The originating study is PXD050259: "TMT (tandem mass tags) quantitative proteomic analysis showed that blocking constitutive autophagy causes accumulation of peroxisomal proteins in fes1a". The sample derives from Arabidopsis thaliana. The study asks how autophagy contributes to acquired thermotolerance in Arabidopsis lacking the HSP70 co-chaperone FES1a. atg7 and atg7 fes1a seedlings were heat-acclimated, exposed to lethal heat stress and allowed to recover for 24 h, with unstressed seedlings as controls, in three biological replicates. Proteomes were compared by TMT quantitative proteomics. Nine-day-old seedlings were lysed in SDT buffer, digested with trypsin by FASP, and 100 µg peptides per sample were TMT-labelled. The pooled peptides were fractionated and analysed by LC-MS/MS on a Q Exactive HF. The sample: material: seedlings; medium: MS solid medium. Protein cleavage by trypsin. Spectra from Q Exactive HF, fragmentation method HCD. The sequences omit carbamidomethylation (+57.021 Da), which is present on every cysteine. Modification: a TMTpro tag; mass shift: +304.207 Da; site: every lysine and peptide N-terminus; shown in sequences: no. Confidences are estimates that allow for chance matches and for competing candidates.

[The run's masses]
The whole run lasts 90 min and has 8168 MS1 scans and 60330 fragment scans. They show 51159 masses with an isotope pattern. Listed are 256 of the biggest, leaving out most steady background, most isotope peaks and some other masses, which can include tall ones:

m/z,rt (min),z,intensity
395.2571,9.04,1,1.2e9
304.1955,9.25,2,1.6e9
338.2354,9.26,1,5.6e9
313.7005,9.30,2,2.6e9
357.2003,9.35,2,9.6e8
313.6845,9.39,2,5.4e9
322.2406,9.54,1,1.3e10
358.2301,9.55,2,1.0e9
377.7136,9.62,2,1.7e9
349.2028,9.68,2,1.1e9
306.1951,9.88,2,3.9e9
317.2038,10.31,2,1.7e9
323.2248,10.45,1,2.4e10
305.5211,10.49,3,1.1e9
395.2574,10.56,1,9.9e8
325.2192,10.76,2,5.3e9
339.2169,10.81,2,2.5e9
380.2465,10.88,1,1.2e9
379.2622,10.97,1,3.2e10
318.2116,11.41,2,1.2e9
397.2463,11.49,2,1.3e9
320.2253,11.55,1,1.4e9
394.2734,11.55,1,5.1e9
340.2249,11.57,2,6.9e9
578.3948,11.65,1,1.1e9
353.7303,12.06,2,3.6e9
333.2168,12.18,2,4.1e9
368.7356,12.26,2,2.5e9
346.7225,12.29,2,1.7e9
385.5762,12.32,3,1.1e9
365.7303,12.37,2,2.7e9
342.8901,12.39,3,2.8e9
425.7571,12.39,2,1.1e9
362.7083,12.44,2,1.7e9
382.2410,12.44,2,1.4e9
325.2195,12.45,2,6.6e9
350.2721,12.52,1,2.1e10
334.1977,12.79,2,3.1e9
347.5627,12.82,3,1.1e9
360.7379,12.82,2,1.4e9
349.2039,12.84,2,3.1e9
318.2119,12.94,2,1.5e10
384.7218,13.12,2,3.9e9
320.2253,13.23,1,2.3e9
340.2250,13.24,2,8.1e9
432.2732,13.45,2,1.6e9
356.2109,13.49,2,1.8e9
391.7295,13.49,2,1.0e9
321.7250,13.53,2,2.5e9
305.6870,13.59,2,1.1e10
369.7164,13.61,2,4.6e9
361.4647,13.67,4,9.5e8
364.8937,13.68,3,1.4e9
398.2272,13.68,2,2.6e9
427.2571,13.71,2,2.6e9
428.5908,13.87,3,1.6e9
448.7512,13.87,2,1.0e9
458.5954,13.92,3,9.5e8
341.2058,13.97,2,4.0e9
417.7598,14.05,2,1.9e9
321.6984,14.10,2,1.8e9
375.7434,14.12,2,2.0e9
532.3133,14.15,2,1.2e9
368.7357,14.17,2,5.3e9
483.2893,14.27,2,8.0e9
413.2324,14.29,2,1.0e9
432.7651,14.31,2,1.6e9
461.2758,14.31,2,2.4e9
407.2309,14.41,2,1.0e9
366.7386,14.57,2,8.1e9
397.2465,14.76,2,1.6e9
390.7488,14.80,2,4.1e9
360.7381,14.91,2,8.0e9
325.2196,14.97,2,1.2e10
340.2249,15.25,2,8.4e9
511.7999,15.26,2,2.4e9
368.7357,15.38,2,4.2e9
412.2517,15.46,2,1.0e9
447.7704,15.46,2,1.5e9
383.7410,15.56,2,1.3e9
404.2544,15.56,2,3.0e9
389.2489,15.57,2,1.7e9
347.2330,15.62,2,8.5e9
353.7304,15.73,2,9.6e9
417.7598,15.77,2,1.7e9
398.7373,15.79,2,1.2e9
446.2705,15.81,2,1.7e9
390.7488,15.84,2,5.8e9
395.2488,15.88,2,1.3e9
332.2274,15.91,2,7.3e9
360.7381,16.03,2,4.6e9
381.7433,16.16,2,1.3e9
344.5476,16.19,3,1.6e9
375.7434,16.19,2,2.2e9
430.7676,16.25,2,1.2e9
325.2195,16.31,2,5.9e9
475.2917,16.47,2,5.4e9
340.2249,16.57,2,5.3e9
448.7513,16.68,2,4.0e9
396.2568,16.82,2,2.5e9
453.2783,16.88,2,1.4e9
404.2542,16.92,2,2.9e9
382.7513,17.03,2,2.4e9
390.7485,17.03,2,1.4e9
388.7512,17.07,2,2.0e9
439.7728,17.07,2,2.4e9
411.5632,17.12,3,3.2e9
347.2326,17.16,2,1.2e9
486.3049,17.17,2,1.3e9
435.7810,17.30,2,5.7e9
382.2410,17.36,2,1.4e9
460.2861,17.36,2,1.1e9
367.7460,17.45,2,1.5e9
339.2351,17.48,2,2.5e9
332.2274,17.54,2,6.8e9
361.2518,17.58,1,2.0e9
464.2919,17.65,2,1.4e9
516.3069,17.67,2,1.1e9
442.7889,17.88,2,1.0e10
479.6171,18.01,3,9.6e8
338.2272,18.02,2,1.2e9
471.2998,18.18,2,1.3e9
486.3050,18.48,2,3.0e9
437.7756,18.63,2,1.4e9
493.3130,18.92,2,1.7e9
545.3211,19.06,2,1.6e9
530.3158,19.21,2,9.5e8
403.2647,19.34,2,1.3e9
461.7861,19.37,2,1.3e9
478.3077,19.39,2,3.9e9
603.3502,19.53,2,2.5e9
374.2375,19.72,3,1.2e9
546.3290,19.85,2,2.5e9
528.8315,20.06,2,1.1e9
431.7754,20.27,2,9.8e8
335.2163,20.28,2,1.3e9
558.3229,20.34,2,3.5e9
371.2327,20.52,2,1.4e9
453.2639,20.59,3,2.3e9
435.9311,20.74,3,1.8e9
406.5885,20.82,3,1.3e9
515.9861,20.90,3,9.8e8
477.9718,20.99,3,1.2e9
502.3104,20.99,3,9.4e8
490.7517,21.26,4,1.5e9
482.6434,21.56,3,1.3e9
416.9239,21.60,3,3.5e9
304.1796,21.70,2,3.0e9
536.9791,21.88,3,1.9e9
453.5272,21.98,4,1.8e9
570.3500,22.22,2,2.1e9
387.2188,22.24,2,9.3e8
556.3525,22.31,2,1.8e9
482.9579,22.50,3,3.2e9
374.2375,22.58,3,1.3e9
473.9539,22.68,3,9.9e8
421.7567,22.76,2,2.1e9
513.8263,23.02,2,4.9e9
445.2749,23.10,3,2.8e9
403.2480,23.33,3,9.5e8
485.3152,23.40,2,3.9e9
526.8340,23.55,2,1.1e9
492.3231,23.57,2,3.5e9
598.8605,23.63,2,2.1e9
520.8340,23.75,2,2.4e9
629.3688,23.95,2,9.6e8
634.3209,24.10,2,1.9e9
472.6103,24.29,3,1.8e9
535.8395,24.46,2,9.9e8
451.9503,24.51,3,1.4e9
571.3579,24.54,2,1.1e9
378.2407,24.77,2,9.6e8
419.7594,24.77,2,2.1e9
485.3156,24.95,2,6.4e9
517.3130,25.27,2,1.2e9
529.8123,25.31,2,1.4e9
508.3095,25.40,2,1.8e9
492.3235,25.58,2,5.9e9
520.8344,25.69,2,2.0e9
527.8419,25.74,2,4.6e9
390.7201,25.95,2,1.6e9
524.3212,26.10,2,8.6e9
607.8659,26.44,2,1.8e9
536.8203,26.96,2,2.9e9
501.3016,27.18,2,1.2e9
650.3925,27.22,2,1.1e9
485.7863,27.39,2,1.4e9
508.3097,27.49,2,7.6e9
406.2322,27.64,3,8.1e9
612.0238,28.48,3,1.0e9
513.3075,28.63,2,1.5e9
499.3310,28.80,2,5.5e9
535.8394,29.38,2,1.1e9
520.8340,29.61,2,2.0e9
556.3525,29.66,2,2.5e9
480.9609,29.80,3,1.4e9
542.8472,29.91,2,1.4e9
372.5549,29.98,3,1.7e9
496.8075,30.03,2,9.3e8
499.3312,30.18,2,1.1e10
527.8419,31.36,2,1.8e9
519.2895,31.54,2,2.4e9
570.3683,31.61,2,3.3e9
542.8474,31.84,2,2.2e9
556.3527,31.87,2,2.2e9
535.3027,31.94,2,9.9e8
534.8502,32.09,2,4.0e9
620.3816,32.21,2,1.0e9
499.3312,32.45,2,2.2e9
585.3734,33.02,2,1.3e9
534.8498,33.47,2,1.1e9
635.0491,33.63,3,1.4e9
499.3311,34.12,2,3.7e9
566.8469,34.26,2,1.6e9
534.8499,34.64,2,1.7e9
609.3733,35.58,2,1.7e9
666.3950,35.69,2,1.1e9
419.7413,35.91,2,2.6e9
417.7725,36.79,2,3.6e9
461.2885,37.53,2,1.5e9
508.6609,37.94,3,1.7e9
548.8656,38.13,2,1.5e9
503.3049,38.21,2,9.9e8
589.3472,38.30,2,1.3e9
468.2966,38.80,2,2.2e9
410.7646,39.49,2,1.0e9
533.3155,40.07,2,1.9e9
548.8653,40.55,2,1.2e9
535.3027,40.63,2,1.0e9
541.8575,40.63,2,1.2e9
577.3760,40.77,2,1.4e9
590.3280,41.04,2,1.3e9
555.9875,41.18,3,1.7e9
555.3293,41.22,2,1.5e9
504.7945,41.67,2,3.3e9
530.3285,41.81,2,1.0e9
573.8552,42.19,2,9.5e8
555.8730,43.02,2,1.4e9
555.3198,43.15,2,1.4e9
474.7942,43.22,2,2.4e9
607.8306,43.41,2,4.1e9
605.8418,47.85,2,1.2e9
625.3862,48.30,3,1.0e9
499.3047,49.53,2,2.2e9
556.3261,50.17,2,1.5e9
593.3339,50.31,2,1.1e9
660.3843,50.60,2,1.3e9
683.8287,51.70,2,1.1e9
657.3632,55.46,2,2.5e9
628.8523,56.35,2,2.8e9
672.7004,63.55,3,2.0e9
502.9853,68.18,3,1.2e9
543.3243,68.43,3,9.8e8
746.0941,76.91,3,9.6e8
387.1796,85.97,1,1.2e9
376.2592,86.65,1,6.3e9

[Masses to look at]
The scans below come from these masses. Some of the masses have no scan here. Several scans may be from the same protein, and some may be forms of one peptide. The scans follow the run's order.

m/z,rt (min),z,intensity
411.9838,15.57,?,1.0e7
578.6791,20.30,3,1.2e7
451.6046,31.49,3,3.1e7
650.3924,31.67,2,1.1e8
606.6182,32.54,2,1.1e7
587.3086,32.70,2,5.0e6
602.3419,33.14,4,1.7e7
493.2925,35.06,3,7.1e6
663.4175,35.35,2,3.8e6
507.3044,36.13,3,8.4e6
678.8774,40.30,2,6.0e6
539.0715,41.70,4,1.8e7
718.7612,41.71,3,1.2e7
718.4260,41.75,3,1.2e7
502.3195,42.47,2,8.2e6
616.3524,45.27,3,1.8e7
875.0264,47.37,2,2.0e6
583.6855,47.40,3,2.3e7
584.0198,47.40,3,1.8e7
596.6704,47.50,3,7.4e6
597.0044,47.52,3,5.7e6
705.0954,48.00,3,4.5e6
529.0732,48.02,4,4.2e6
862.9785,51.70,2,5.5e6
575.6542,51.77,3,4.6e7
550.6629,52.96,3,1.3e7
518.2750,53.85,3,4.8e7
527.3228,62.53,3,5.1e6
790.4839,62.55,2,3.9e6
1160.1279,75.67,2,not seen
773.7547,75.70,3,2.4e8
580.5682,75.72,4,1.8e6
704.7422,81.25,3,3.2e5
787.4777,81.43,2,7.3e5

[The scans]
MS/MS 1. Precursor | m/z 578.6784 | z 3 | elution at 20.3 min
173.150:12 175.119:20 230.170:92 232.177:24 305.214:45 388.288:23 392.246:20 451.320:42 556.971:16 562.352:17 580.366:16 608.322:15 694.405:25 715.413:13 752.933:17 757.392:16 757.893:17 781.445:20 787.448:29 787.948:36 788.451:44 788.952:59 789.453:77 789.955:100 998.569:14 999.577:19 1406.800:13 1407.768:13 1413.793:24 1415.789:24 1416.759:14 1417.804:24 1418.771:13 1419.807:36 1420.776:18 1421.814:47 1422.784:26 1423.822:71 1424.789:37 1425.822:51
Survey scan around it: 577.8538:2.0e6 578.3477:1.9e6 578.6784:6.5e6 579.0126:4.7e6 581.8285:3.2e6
Best candidate: SSEKNEK 0.90
Assignments:
305.214	tag ion
392.246	b1
451.320	y1
562.352	y2-H2O
580.366	y2
608.322	b3
694.405	y3

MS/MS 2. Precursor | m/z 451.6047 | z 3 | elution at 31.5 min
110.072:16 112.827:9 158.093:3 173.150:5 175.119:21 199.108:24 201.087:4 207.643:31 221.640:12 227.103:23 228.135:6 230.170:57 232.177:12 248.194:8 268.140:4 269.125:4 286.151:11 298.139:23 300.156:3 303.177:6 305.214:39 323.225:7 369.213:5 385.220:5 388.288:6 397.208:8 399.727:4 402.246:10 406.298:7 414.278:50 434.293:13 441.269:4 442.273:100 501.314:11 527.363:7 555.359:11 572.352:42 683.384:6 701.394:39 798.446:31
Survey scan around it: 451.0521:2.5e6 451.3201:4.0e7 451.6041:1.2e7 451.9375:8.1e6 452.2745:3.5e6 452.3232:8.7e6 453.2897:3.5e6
Best candidate: HIPEAVVQR 0.99
Assignments:
110.072	immonium H
158.093	y1-NH3
175.119	y1
199.108	PE-CO internal
201.087	EA internal
221.640	b1++
227.103	PE internal
228.135	VQ internal
286.151	y2-NH3
298.139	PEA internal
300.156	EAV internal
303.177	y2
305.214	tag ion
385.220	y3-NH3
397.208	PEAV internal
399.727	y7++
402.246	y3
414.278	a1
442.273	b1
501.314	y4
527.363	a2
555.359	b2
572.352	y5
683.384	y6-H2O
701.394	y6
798.446	y7

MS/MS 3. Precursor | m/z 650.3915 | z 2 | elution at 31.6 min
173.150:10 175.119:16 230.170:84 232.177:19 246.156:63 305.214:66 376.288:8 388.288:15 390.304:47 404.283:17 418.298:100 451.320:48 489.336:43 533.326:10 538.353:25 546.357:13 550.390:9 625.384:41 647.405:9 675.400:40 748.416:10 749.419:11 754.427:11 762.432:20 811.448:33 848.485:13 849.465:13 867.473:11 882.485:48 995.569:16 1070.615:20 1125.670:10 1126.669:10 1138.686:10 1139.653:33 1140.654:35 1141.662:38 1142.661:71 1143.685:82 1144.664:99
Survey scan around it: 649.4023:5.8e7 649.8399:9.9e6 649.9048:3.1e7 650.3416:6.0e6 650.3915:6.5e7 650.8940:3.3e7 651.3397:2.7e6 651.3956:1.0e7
Best candidate: LAGESSK 0.50; alternatively IAGESSK 0.50
The I/L forms fit the peaks equally well.
Assignments, assuming the first:
305.214	tag ion
390.304	a1
418.298	b1
451.320	y1
489.336	b2
538.353	y2
546.357	b3
625.384	y3
647.405	a4
675.400	b4
754.427	y4
762.432	b5
811.448	y5
849.465	b6
882.485	y6

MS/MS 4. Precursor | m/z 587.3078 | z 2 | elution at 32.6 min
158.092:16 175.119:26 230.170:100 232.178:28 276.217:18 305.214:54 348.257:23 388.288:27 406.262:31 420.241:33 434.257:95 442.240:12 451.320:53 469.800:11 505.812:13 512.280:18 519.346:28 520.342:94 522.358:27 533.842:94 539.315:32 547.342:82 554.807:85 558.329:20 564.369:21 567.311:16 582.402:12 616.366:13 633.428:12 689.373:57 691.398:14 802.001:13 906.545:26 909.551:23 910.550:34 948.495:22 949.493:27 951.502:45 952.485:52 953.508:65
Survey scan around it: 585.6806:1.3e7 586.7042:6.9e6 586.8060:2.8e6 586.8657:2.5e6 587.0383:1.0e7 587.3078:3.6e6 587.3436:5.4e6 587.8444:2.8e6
Best candidate: DFM(ox)QVGR via the M+1 peak 0.40
Assignments:
158.092	y1-NH3
175.119	y1
305.214	tag ion
420.241	b1
442.240	y4-NH3
539.315	a2
554.807	parent-CH4SO++
567.311	b2
689.373	y6-CH4SO

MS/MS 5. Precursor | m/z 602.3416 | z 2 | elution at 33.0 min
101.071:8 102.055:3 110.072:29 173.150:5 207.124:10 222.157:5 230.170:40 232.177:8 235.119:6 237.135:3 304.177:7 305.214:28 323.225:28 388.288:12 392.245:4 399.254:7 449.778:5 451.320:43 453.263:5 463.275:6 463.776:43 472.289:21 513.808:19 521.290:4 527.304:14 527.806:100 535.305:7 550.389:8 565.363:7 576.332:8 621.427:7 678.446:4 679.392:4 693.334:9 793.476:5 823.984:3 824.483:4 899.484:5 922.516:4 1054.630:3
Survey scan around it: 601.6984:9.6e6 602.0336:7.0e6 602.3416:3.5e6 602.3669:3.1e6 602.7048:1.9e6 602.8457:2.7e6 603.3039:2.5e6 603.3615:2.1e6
Best candidate: no peptide assigned

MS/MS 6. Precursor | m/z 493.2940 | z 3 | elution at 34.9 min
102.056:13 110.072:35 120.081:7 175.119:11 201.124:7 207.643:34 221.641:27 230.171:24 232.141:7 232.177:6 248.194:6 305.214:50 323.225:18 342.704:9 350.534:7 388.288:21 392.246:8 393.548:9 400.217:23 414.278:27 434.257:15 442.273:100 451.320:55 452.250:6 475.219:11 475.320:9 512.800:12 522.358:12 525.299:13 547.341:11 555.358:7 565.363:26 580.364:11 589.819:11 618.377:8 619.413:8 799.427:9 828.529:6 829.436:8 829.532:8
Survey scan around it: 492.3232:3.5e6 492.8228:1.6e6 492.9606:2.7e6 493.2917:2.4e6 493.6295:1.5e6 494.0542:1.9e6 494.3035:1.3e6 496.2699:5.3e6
Best candidate: HIEDINK via the M+1 peak 0.99
Assignments:
102.056	immonium E
110.072	immonium H
221.641	b1++
305.214	tag ion
342.704	b3++
400.217	b4++
414.278	a1
442.273	b1
451.320	y1
555.358	b2
565.363	y2
799.427	b4

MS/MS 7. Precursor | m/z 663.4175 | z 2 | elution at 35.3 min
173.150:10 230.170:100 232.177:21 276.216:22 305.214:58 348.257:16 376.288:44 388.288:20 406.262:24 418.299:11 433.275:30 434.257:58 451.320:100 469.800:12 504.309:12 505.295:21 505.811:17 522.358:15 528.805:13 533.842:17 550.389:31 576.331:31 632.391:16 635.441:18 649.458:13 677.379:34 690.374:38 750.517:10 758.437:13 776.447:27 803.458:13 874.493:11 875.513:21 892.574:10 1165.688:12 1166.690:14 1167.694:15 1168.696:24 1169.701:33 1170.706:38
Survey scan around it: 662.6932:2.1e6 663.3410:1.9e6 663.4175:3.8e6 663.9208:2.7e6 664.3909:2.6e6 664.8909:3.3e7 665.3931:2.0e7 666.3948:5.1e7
Best candidate: EAATVVK 0.99
Assignments:
305.214	tag ion
406.262	a1
434.257	b1
451.320	y1
505.295	b2
550.389	y2
576.331	b3
649.458	y3
677.379	b4
758.437	b5-H2O
776.447	b5
875.513	b6
892.574	y6

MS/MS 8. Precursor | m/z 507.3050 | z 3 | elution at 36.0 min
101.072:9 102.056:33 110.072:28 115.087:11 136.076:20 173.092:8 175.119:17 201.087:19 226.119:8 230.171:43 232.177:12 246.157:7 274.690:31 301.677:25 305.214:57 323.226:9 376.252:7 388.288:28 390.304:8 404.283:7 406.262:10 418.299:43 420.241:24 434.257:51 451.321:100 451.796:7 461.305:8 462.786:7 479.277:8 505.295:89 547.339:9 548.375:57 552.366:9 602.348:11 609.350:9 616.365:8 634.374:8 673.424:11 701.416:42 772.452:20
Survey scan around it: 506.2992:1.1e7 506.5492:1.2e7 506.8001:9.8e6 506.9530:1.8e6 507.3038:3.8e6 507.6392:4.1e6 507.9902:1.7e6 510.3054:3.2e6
Best candidate: EAPVAEAPK 0.99
Assignments:
102.056	immonium E
173.092	AE-CO internal
201.087	AE internal
274.690	y2++
305.214	tag ion
406.262	a1
434.257	b1
451.321	y1
505.295	b2
548.375	y2
602.348	b3
673.424	a4
701.416	b4
772.452	b5

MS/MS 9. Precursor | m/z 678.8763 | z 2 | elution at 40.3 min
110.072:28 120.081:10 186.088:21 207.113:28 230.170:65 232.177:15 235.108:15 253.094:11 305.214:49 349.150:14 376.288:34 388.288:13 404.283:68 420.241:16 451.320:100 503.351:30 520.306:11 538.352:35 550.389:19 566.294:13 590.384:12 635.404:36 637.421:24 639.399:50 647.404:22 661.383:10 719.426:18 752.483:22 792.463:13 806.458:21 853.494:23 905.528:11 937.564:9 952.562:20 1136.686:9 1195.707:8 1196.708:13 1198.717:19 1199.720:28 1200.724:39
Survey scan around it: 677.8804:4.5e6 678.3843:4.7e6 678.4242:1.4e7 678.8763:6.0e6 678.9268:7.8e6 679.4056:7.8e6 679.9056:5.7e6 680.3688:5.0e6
Best candidate: no reliable match

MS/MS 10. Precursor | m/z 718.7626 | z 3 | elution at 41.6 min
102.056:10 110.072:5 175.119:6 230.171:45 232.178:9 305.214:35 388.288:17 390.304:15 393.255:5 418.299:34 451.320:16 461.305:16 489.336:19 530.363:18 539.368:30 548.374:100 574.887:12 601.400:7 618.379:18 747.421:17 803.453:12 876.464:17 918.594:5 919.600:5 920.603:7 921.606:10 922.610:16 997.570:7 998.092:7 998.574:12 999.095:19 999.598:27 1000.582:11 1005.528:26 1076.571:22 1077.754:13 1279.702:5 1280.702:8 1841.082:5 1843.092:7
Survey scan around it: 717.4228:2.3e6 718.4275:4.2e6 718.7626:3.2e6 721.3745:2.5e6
Best candidate: LAEEEEAPKPK via the M+1 peak 0.99
Assignments:
102.056	immonium E
305.214	tag ion
390.304	a1
418.299	b1
451.320	y1
489.336	b2
530.363	y2-H2O
539.368	y4++
548.374	y2
574.887	y5++
601.400	APK internal
618.379	b3
747.421	b4
803.453	b9++
876.464	b5

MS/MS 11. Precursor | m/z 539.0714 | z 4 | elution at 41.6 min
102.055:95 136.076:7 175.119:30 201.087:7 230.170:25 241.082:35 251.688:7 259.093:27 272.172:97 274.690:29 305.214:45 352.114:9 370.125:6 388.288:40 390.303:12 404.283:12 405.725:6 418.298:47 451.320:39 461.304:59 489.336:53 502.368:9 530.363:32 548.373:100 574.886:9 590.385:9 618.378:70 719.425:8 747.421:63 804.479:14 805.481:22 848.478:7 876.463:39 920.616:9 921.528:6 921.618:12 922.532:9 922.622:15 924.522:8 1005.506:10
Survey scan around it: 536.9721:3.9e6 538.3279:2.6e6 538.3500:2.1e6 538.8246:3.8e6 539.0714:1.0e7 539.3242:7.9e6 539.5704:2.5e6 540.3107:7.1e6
Best candidate: LAEEEEAPKPK 0.99
Assignments:
102.055	immonium E
201.087	AE internal
241.082	EE-H2O internal
259.093	EE internal
274.690	y2++
305.214	tag ion
390.303	a1
418.298	b1
451.320	y1
489.336	b2
530.363	y2-H2O
548.373	y2
574.886	y5++
590.385	a3
618.378	b3
719.425	a4
747.421	b4
876.463	b5
1005.506	b6

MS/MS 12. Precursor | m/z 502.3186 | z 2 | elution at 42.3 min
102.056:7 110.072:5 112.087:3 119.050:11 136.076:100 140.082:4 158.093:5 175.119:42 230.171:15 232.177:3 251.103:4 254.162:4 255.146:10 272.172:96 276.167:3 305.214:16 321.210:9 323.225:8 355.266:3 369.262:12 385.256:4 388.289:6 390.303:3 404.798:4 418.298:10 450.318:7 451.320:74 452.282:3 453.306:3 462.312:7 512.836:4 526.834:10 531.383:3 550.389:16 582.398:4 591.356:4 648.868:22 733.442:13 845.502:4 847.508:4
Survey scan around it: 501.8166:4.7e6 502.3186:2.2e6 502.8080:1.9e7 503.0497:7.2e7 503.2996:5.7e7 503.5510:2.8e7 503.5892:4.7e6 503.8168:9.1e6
Best candidate: unassigned

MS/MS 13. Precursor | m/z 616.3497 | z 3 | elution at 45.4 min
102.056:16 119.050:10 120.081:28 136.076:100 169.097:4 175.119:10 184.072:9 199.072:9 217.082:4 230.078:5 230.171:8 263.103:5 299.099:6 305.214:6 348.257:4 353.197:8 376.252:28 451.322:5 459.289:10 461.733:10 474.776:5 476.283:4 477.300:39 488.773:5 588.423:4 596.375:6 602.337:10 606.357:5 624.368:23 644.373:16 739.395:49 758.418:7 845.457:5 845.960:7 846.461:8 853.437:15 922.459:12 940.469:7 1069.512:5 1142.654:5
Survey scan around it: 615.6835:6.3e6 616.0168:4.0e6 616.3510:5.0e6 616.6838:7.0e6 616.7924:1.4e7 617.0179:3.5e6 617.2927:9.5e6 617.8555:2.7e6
Best candidate: REDGTLLNPAITSR 0.90
Assignments:
102.056	immonium E
175.119	y1
305.214	tag ion
353.197	b3++
476.283	y4
488.773	b6++
602.337	b8++
644.373	y6
758.418	y7
1142.654	y11

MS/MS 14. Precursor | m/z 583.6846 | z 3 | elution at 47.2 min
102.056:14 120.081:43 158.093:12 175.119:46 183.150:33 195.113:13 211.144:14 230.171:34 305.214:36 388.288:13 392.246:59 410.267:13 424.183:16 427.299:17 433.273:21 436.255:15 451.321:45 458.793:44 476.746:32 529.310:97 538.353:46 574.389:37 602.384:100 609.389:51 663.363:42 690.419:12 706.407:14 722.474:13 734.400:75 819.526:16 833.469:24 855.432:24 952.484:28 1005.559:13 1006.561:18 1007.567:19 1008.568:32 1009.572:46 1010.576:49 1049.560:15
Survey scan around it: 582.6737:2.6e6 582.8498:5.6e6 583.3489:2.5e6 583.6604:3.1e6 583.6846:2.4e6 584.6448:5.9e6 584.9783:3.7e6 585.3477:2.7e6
Best candidate: QTEAVPPIASK 0.99
Assignments:
102.056	immonium E
305.214	tag ion
410.267	y5++
433.273	b1
451.321	y1
458.793	y6++
538.353	y2
609.389	y3
663.363	b3
706.407	a4
722.474	y4
734.400	b4
819.526	y5
833.469	b5
1009.572	b7-H2O
1010.576	b7-H2O isotope

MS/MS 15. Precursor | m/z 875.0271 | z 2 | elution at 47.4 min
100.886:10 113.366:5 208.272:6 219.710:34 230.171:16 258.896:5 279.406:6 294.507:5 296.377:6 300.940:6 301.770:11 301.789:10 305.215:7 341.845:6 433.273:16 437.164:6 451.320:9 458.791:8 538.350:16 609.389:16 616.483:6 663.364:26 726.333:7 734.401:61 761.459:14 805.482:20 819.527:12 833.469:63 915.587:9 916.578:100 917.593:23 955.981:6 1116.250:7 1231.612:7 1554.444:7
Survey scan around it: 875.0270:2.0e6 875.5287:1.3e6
Same neutral mass as scan 14, in a different charge state and at about the same time. The peaks in common include scan 14's b3, b4, b5, y1, y2, y3, y5 and y6++.
Best candidate: QTEAVPPIASK 0.99
Assignments:
305.215	tag ion
433.273	b1
451.320	y1
458.791	y6++
538.350	y2
609.389	y3
663.364	b3
734.401	b4
819.527	y5
833.469	b5
916.578	y6

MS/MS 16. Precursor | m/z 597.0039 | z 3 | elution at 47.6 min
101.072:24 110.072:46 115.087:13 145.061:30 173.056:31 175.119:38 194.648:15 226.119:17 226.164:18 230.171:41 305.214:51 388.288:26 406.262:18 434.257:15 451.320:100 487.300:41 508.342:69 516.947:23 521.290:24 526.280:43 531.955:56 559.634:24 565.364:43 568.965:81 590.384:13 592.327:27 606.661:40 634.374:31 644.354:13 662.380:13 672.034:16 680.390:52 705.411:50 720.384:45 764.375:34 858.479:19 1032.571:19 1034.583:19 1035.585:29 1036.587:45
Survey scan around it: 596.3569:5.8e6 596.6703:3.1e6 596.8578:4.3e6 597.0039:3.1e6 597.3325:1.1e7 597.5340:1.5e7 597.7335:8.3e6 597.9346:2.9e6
Best candidate: ESLAPQTAQAALQR via the M+1 peak 0.98
Assignments:
101.072	immonium Q
175.119	y1
305.214	tag ion
406.262	a1
434.257	b1
487.300	y4
521.290	b2
634.374	b3
705.411	b4
858.479	y8

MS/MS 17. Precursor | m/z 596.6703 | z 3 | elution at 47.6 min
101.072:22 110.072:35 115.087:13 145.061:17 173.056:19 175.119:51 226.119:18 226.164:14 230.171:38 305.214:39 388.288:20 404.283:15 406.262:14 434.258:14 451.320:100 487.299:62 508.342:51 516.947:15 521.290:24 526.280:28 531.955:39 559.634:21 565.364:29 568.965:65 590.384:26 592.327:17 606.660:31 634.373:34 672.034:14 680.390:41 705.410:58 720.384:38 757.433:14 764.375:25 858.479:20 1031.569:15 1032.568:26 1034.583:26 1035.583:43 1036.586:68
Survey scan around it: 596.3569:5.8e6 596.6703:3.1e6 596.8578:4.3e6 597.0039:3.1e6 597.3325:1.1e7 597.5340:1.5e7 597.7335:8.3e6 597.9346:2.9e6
Best candidate: ESLAPQTAQAALQR 0.99
Assignments:
101.072	immonium Q
175.119	y1
305.214	tag ion
406.262	a1
434.258	b1
487.299	y4
521.290	b2
634.373	b3
705.410	b4
757.433	y7
858.479	y8
1031.569	b7

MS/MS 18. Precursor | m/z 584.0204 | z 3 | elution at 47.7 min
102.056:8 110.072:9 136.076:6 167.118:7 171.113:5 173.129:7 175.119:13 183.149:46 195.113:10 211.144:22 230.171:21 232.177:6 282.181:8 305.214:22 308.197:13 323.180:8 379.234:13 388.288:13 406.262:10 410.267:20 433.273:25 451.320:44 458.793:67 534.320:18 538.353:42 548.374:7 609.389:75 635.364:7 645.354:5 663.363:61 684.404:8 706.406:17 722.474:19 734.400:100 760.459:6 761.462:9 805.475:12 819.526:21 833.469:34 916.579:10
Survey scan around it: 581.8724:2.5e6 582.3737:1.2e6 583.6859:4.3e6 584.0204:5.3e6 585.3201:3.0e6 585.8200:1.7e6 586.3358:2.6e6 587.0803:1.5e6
Best candidate: QTEAVPPIASK via the M+1 peak 0.99
Assignments:
102.056	immonium E
167.118	PP-CO internal
171.113	AV internal
183.149	PI-CO internal
195.113	PP internal
211.144	PI internal
282.181	PIA internal
305.214	tag ion
308.197	PPI internal
379.234	PPIA internal
410.267	y5++
433.273	b1
451.320	y1
458.793	y6++
534.320	b2
538.353	y2
609.389	y3
635.364	a3
645.354	b3-H2O
663.363	b3
706.406	a4
722.474	y4
734.400	b4
805.475	a5
819.526	y5
833.469	b5
916.579	y6

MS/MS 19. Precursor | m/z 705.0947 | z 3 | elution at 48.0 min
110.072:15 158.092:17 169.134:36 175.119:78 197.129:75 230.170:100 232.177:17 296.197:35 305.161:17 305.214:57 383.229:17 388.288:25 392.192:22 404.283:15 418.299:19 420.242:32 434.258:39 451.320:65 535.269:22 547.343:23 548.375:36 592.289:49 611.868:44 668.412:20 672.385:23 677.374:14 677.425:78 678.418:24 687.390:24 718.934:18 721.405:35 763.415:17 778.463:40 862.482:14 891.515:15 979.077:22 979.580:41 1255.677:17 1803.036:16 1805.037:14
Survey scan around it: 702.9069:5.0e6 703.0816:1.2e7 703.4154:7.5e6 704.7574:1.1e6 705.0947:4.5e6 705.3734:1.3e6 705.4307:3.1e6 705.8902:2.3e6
Best candidate: ELNKEITPEK 0.99
Assignments:
305.214	tag ion
434.258	b1
451.320	y1
547.343	b2
611.868	b5++
668.412	b6++
718.934	b7++
778.463	y4

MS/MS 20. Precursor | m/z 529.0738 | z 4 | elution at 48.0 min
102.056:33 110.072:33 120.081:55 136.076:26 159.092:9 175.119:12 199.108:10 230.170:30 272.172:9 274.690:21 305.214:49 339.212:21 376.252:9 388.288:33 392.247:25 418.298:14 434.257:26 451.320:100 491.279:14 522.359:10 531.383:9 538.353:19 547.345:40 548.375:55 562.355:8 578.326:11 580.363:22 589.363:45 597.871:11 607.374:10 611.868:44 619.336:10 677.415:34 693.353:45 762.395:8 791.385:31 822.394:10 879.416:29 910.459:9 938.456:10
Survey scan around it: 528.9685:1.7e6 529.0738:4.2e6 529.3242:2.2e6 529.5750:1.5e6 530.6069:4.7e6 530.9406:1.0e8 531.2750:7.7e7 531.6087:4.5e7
Same neutral mass as scan 19, in a different charge state and at about the same time. Recurring here: that scan's b1, b2, b5++ and y1.
Best candidate: ELNKEITPEK 0.99
Assignments:
102.056	immonium E
305.214	tag ion
339.212	y3++
434.257	b1
451.320	y1
547.345	b2
562.355	y2-H2O
580.363	y2
611.868	b5++
677.415	y3

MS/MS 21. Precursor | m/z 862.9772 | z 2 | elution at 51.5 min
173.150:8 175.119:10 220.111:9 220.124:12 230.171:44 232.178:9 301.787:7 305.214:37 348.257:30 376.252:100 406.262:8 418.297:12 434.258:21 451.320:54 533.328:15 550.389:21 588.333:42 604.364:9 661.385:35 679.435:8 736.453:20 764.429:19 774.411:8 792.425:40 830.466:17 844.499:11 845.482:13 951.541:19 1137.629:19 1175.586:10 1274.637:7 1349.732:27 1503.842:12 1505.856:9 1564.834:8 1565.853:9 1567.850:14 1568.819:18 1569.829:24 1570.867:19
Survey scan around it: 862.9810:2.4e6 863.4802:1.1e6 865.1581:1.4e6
Best candidate: APDWSQGEVK 0.99
Assignments:
305.214	tag ion
348.257	a1
376.252	b1
451.320	y1
550.389	y2
588.333	b3
679.435	y3
736.453	y4
774.411	b4
951.541	y6
1137.629	y7
1274.637	b9

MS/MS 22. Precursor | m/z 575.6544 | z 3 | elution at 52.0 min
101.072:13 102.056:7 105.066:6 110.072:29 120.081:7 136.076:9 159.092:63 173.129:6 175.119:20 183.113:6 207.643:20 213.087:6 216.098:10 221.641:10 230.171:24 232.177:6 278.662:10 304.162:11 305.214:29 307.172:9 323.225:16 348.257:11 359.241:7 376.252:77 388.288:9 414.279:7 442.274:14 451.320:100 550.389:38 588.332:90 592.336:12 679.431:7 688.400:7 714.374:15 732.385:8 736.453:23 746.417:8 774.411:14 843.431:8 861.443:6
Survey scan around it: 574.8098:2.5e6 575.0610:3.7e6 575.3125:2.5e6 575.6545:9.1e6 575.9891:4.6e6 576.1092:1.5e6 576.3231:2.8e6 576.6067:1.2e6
The same neutral mass as scan 21, in a different charge state and at about the same time. The peaks in common include that scan's b1, b3, b4, y1, y2, y3 and y4.
Best candidate: APDWSQGEVK 0.99
Assignments:
101.072	immonium Q
102.056	immonium E
159.092	immonium W
213.087	PD internal
216.098	SQ internal
305.214	tag ion
348.257	a1
376.252	b1
451.320	y1
550.389	y2
588.332	b3
679.431	y3
736.453	y4
746.417	a4
774.411	b4
843.431	b5-H2O
861.443	b5

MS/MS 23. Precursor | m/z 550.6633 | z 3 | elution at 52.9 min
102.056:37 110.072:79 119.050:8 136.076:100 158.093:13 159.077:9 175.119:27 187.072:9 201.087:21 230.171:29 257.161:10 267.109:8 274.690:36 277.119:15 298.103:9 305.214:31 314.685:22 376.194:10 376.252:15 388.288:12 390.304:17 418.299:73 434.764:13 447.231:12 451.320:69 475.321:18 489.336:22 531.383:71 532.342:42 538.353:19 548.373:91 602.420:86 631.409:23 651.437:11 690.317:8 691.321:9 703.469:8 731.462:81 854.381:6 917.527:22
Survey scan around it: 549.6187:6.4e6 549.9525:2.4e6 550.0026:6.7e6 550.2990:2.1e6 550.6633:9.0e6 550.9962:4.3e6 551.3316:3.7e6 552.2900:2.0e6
Best candidate: LIAEADANPK 0.99
Assignments:
102.056	immonium E
159.077	AD-CO internal
187.072	AD internal
201.087	AE internal
274.690	y2++
305.214	tag ion
390.304	a1
418.299	b1
451.320	y1
531.383	b2
548.373	y2
602.420	b3
703.469	a4
731.462	b4
917.527	b6
Probably co-isolated: INVYYNEASGGR, charge 3, m/z 549.62; its peaks: y1 175.119, y4 376.194, y5 447.231, b2 532.342, b3 631.409, y7 690.317

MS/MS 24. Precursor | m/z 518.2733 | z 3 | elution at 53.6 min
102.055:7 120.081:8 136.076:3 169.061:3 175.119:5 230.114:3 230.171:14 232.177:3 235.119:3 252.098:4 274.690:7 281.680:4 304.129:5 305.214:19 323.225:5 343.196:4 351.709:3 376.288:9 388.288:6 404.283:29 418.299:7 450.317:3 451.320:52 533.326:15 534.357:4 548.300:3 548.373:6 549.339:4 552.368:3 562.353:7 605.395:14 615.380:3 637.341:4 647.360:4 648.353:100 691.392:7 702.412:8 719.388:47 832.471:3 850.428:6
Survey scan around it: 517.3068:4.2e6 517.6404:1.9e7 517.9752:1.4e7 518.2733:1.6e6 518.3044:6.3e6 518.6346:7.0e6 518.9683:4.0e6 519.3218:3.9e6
Best candidate: FTSEFPHVER 0.25
Assignments:
102.055	immonium E
120.081	immonium F
175.119	y1
305.214	tag ion
637.341	y5

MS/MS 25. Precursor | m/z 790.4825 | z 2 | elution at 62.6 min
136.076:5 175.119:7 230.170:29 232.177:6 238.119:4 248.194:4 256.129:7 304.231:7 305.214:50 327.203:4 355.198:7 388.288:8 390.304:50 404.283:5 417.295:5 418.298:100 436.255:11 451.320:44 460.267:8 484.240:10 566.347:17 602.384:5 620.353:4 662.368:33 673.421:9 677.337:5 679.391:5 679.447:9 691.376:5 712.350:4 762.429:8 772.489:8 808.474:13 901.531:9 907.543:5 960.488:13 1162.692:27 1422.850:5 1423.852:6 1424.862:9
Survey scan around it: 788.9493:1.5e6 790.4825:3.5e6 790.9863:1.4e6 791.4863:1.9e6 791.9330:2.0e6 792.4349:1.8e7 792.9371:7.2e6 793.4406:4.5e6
Best candidate: LPSAVEIDK 0.99
Assignments:
238.119	PSA-H2O internal
256.129	PSA internal
305.214	tag ion
355.198	PSAV internal
390.304	a1
418.298	b1
451.320	y1
484.240	PSAVE internal
566.347	y2
602.384	b3
673.421	b4
772.489	b5
808.474	y4
901.531	b6
907.543	y5

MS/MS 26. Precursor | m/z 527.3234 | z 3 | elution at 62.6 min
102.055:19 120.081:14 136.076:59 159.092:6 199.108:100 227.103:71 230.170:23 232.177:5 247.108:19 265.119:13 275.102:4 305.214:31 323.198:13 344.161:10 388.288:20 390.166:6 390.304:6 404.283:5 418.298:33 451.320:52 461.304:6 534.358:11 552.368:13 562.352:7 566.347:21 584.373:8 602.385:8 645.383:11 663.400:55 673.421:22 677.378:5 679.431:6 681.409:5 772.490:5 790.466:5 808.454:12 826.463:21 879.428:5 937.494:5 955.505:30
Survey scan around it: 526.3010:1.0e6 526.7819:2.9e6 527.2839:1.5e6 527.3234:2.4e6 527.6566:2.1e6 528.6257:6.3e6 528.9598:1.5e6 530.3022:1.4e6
The same neutral mass as scan 25, in a different charge state and at about the same time. Shared peaks include scan 25's b1, b3, b4, b5, y1 and y2.
Best candidate: LPSAVEIDK 0.99
Assignments:
102.055	immonium E
305.214	tag ion
390.304	a1
418.298	b1
451.320	y1
566.347	y2
584.373	b3-H2O
602.385	b3
673.421	b4
679.431	y3
772.490	b5
790.466	y4-H2O

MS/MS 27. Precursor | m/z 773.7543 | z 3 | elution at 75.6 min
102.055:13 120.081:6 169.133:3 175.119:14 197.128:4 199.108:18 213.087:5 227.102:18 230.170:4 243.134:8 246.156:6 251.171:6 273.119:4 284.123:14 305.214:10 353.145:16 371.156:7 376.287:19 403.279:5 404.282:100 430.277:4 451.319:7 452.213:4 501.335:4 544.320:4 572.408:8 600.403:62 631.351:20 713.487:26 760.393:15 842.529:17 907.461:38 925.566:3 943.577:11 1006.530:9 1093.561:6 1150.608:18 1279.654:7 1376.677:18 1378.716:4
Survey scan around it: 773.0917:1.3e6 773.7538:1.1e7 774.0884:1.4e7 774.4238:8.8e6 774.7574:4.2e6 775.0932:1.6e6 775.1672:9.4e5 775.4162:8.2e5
Best candidate: VPVLETPEGSVFESNAIAR 0.99
Assignments:
102.055	immonium E
120.081	immonium F
169.133	PV-CO internal
175.119	y1
197.128	PV internal
199.108	TP internal
227.102	PE internal
243.134	LE internal
246.156	y2
273.119	SNA internal
284.123	PEG internal
305.214	tag ion
371.156	PEGS internal
376.287	a1
404.282	b1
430.277	y4
501.335	b2
544.320	y5
572.408	a3
600.403	b3
631.351	y6
713.487	b4
760.393	y7
842.529	b5
907.461	y8
925.566	b6-H2O
943.577	b6
1006.530	y9
1093.561	y10
1376.677	y13

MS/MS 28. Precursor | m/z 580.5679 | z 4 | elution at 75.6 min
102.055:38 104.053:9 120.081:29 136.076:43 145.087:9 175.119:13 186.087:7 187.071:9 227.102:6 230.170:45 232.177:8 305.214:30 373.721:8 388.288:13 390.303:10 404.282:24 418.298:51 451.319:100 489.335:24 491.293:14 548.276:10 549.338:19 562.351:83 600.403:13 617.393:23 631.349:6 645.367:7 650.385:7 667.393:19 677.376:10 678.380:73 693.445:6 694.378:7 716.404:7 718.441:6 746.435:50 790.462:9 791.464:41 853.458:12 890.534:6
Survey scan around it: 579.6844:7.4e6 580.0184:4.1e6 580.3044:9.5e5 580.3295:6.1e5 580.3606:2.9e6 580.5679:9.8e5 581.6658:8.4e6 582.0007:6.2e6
Same neutral mass as scan 27, at another charge and at about the same time. The peaks in common include scan 27's b1, b3, y1 and y6.
Best candidate: VPVLETPEGSVFESNAIAR 0.60; alternatively LAQELSRLRSEAEIEDR 0.15
More than one sequence is compatible with the scan.
Assignments, assuming the first:
102.055	immonium E
120.081	immonium F
175.119	y1
305.214	tag ion
404.282	b1
600.403	b3
631.349	y6

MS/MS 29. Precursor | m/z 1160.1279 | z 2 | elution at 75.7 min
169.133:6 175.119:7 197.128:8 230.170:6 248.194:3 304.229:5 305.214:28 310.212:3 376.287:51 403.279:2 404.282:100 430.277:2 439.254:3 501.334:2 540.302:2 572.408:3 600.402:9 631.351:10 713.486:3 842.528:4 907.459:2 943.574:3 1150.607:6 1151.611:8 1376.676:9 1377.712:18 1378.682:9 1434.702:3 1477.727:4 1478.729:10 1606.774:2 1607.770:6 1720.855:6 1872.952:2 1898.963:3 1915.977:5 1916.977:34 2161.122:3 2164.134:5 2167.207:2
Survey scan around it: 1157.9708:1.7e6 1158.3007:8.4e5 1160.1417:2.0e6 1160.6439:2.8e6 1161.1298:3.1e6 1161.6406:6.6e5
Same neutral mass as scan 27, at another charge and at about the same time. The peaks in common include that scan's b4, b5, b6, y1, y4, y6, y8 and y13.
Best candidate: VPVLETPEGSVFESNAIAR 0.99
Assignments:
169.133	PV-CO internal
175.119	y1
197.128	PV internal
305.214	tag ion
310.212	PVL internal
376.287	a1
404.282	b1
430.277	y4
439.254	PVLE internal
501.334	b2
540.302	PVLET internal
572.408	a3
600.402	b3
631.351	y6
713.486	b4
842.528	b5
907.459	y8
943.574	b6
1151.611	parent-NH3++
1376.676	y13
1477.727	y14
1606.774	y15
1872.952	b15-NH3
1915.977	y18

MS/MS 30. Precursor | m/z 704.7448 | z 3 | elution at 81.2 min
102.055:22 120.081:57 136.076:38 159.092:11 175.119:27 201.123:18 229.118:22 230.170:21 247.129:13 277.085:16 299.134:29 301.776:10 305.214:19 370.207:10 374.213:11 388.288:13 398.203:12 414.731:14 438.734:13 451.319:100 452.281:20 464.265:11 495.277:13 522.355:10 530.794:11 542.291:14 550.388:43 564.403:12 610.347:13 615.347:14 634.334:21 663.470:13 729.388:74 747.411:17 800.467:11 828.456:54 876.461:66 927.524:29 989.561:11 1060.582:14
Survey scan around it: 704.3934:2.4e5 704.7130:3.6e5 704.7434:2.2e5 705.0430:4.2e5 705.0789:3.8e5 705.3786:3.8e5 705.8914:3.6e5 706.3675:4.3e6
Best candidate: AEELEIALM(ox)EIVK 0.99
Assignments:
102.055	immonium E
305.214	tag ion
451.319	y1
550.388	y2
634.334	b3
663.470	y3
876.461	b5
1060.582	b7

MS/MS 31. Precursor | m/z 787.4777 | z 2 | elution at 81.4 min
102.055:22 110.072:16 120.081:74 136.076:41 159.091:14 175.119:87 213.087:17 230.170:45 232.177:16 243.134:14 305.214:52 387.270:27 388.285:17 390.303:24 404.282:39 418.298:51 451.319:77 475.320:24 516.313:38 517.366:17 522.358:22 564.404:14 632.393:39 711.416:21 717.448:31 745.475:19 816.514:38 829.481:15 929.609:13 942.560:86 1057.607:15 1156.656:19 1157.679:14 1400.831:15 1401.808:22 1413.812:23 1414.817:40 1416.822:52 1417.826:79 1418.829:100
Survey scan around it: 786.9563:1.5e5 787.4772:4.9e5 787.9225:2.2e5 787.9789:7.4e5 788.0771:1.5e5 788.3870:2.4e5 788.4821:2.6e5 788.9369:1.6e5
Best candidate: LVDLALEEIVR 0.99
Assignments:
102.055	immonium E
175.119	y1
305.214	tag ion
387.270	y3
390.303	a1
418.298	b1
516.313	y4
517.366	b2
632.393	b3
745.475	b4
816.514	b5
829.481	y7
942.560	y8
1156.656	y10

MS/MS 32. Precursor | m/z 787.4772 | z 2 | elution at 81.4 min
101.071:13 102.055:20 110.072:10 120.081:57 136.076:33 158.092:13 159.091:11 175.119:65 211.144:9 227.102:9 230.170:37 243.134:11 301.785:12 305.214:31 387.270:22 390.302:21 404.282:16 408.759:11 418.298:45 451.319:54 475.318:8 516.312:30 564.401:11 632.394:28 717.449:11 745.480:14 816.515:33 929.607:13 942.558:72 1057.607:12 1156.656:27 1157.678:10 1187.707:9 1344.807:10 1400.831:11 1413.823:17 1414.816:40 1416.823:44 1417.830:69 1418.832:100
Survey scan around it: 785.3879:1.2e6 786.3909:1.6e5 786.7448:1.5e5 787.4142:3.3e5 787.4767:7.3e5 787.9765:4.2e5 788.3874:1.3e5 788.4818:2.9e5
Same precursor as scan 31 and at about the same time. The peaks in common include that scan's b3, b4, b5, y1, y3, y4, y8 and y10.
Best candidate: LVDLALEEIVR 0.99
Assignments:
102.055	immonium E
158.092	y1-NH3
175.119	y1
305.214	tag ion
387.270	y3
390.302	a1
418.298	b1
516.312	y4
632.394	b3
745.480	b4
816.515	b5
929.607	b6
942.558	y8
1057.607	y9
1156.656	y10
1187.707	b8

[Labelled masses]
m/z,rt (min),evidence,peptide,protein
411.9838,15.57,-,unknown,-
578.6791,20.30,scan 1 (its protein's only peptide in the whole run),SSEKNEK,HCC1 (rests on one peptide)
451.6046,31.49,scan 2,HIPEAVVQR,FTSH11
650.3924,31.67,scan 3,LAGESSK (I or L uncertain),At5g56730 (or a close relative)
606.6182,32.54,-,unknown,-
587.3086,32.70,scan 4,DFM(ox)QVGR via the M+1 peak (only a guess),"SRP19, if the peptide is right"
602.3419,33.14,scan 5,unknown,-
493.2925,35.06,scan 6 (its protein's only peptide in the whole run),HIEDINK via the M+1 peak,HCC1 (rests on one peptide)
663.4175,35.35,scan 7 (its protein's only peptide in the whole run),EAATVVK,Uncharacterized protein F12B17_10 (Q9LXB6) (rests on one peptide)
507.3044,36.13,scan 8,EAPVAEAPK,At1g09640
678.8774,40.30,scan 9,unknown,-
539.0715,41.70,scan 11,LAEEEEAPKPK,At1g09640
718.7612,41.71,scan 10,LAEEEEAPKPK via the M+1 peak,At1g09640
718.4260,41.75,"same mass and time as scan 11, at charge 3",LAEEEEAPKPK,At1g09640
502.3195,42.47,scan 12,unknown,-
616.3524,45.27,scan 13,REDGTLLNPAITSR,SRP19
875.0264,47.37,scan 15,QTEAVPPIASK,At1g09640
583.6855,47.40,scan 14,QTEAVPPIASK,At1g09640
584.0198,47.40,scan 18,QTEAVPPIASK via the M+1 peak,At1g09640
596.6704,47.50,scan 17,ESLAPQTAQAALQR,At5g56730
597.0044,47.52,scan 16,ESLAPQTAQAALQR via the M+1 peak,At5g56730
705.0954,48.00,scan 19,ELNKEITPEK,FTSH11
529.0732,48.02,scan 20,ELNKEITPEK,FTSH11
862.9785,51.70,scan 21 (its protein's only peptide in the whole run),APDWSQGEVK,CBR2 (rests on one peptide)
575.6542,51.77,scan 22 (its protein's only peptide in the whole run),APDWSQGEVK,CBR2 (rests on one peptide)
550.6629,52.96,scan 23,LIAEADANPK,FTSH11
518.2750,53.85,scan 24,FTSEFPHVER (only a guess),"At1g09640, if the peptide is right"
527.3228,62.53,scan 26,LPSAVEIDK,SRP19
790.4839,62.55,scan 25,LPSAVEIDK,SRP19
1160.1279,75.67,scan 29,VPVLETPEGSVFESNAIAR,At1g09640
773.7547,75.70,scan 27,VPVLETPEGSVFESNAIAR,At1g09640
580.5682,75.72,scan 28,VPVLETPEGSVFESNAIAR (uncertain),"At1g09640, if the peptide is right"
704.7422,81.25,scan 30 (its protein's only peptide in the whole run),AEELEIALM(ox)EIVK,Ypt/Rab-GAP domain of gyp1p superfamily protein (F4JF82) (rests on one peptide)
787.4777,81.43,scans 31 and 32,LVDLALEEIVR,At5g56730

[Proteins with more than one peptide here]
- Scans 1 and 6: 2 peptides of Protein SCO1 homolog 1, mitochondrial (HCC1, Q8VYP0). These scans cover residues 91-97 and 151-157 of its 334 residues.
- Scans 2, 19, 20 and 23: 3 peptides of ATP-dependent zinc metalloprotease FTSH 11, chloroplastic/mitochondrial (FTSH11, Q9FGM0). These scans cover residues 179-188, 203-211 and 347-356 of its 806 residues.
- Scans 3, 16, 17, 31 and 32: 3 peptides of Zinc protease PQQL-like (At5g56730, Q9FJT9). These scans cover residues 4-10, 805-815 and 880-893 of its 956 residues. 1 of the peptides could also come from a close relative.
- Scans 8, 10, 11, 14, 15, 18, 27 and 29: 4 peptides of Probable elongation factor 1-gamma 1 (At1g09640, O04487). These scans cover residues 54-72, 208-218 and 234-253 of its 414 residues. Scans 24 and 28 may belong here too.
- Scans 13, 25 and 26: 2 peptides of Signal recognition particle 19 kDa protein (SRP19, Q943Z6). These scans cover residues 54-62 and 80-93 of its 145 residues. Scan 4 may belong here too.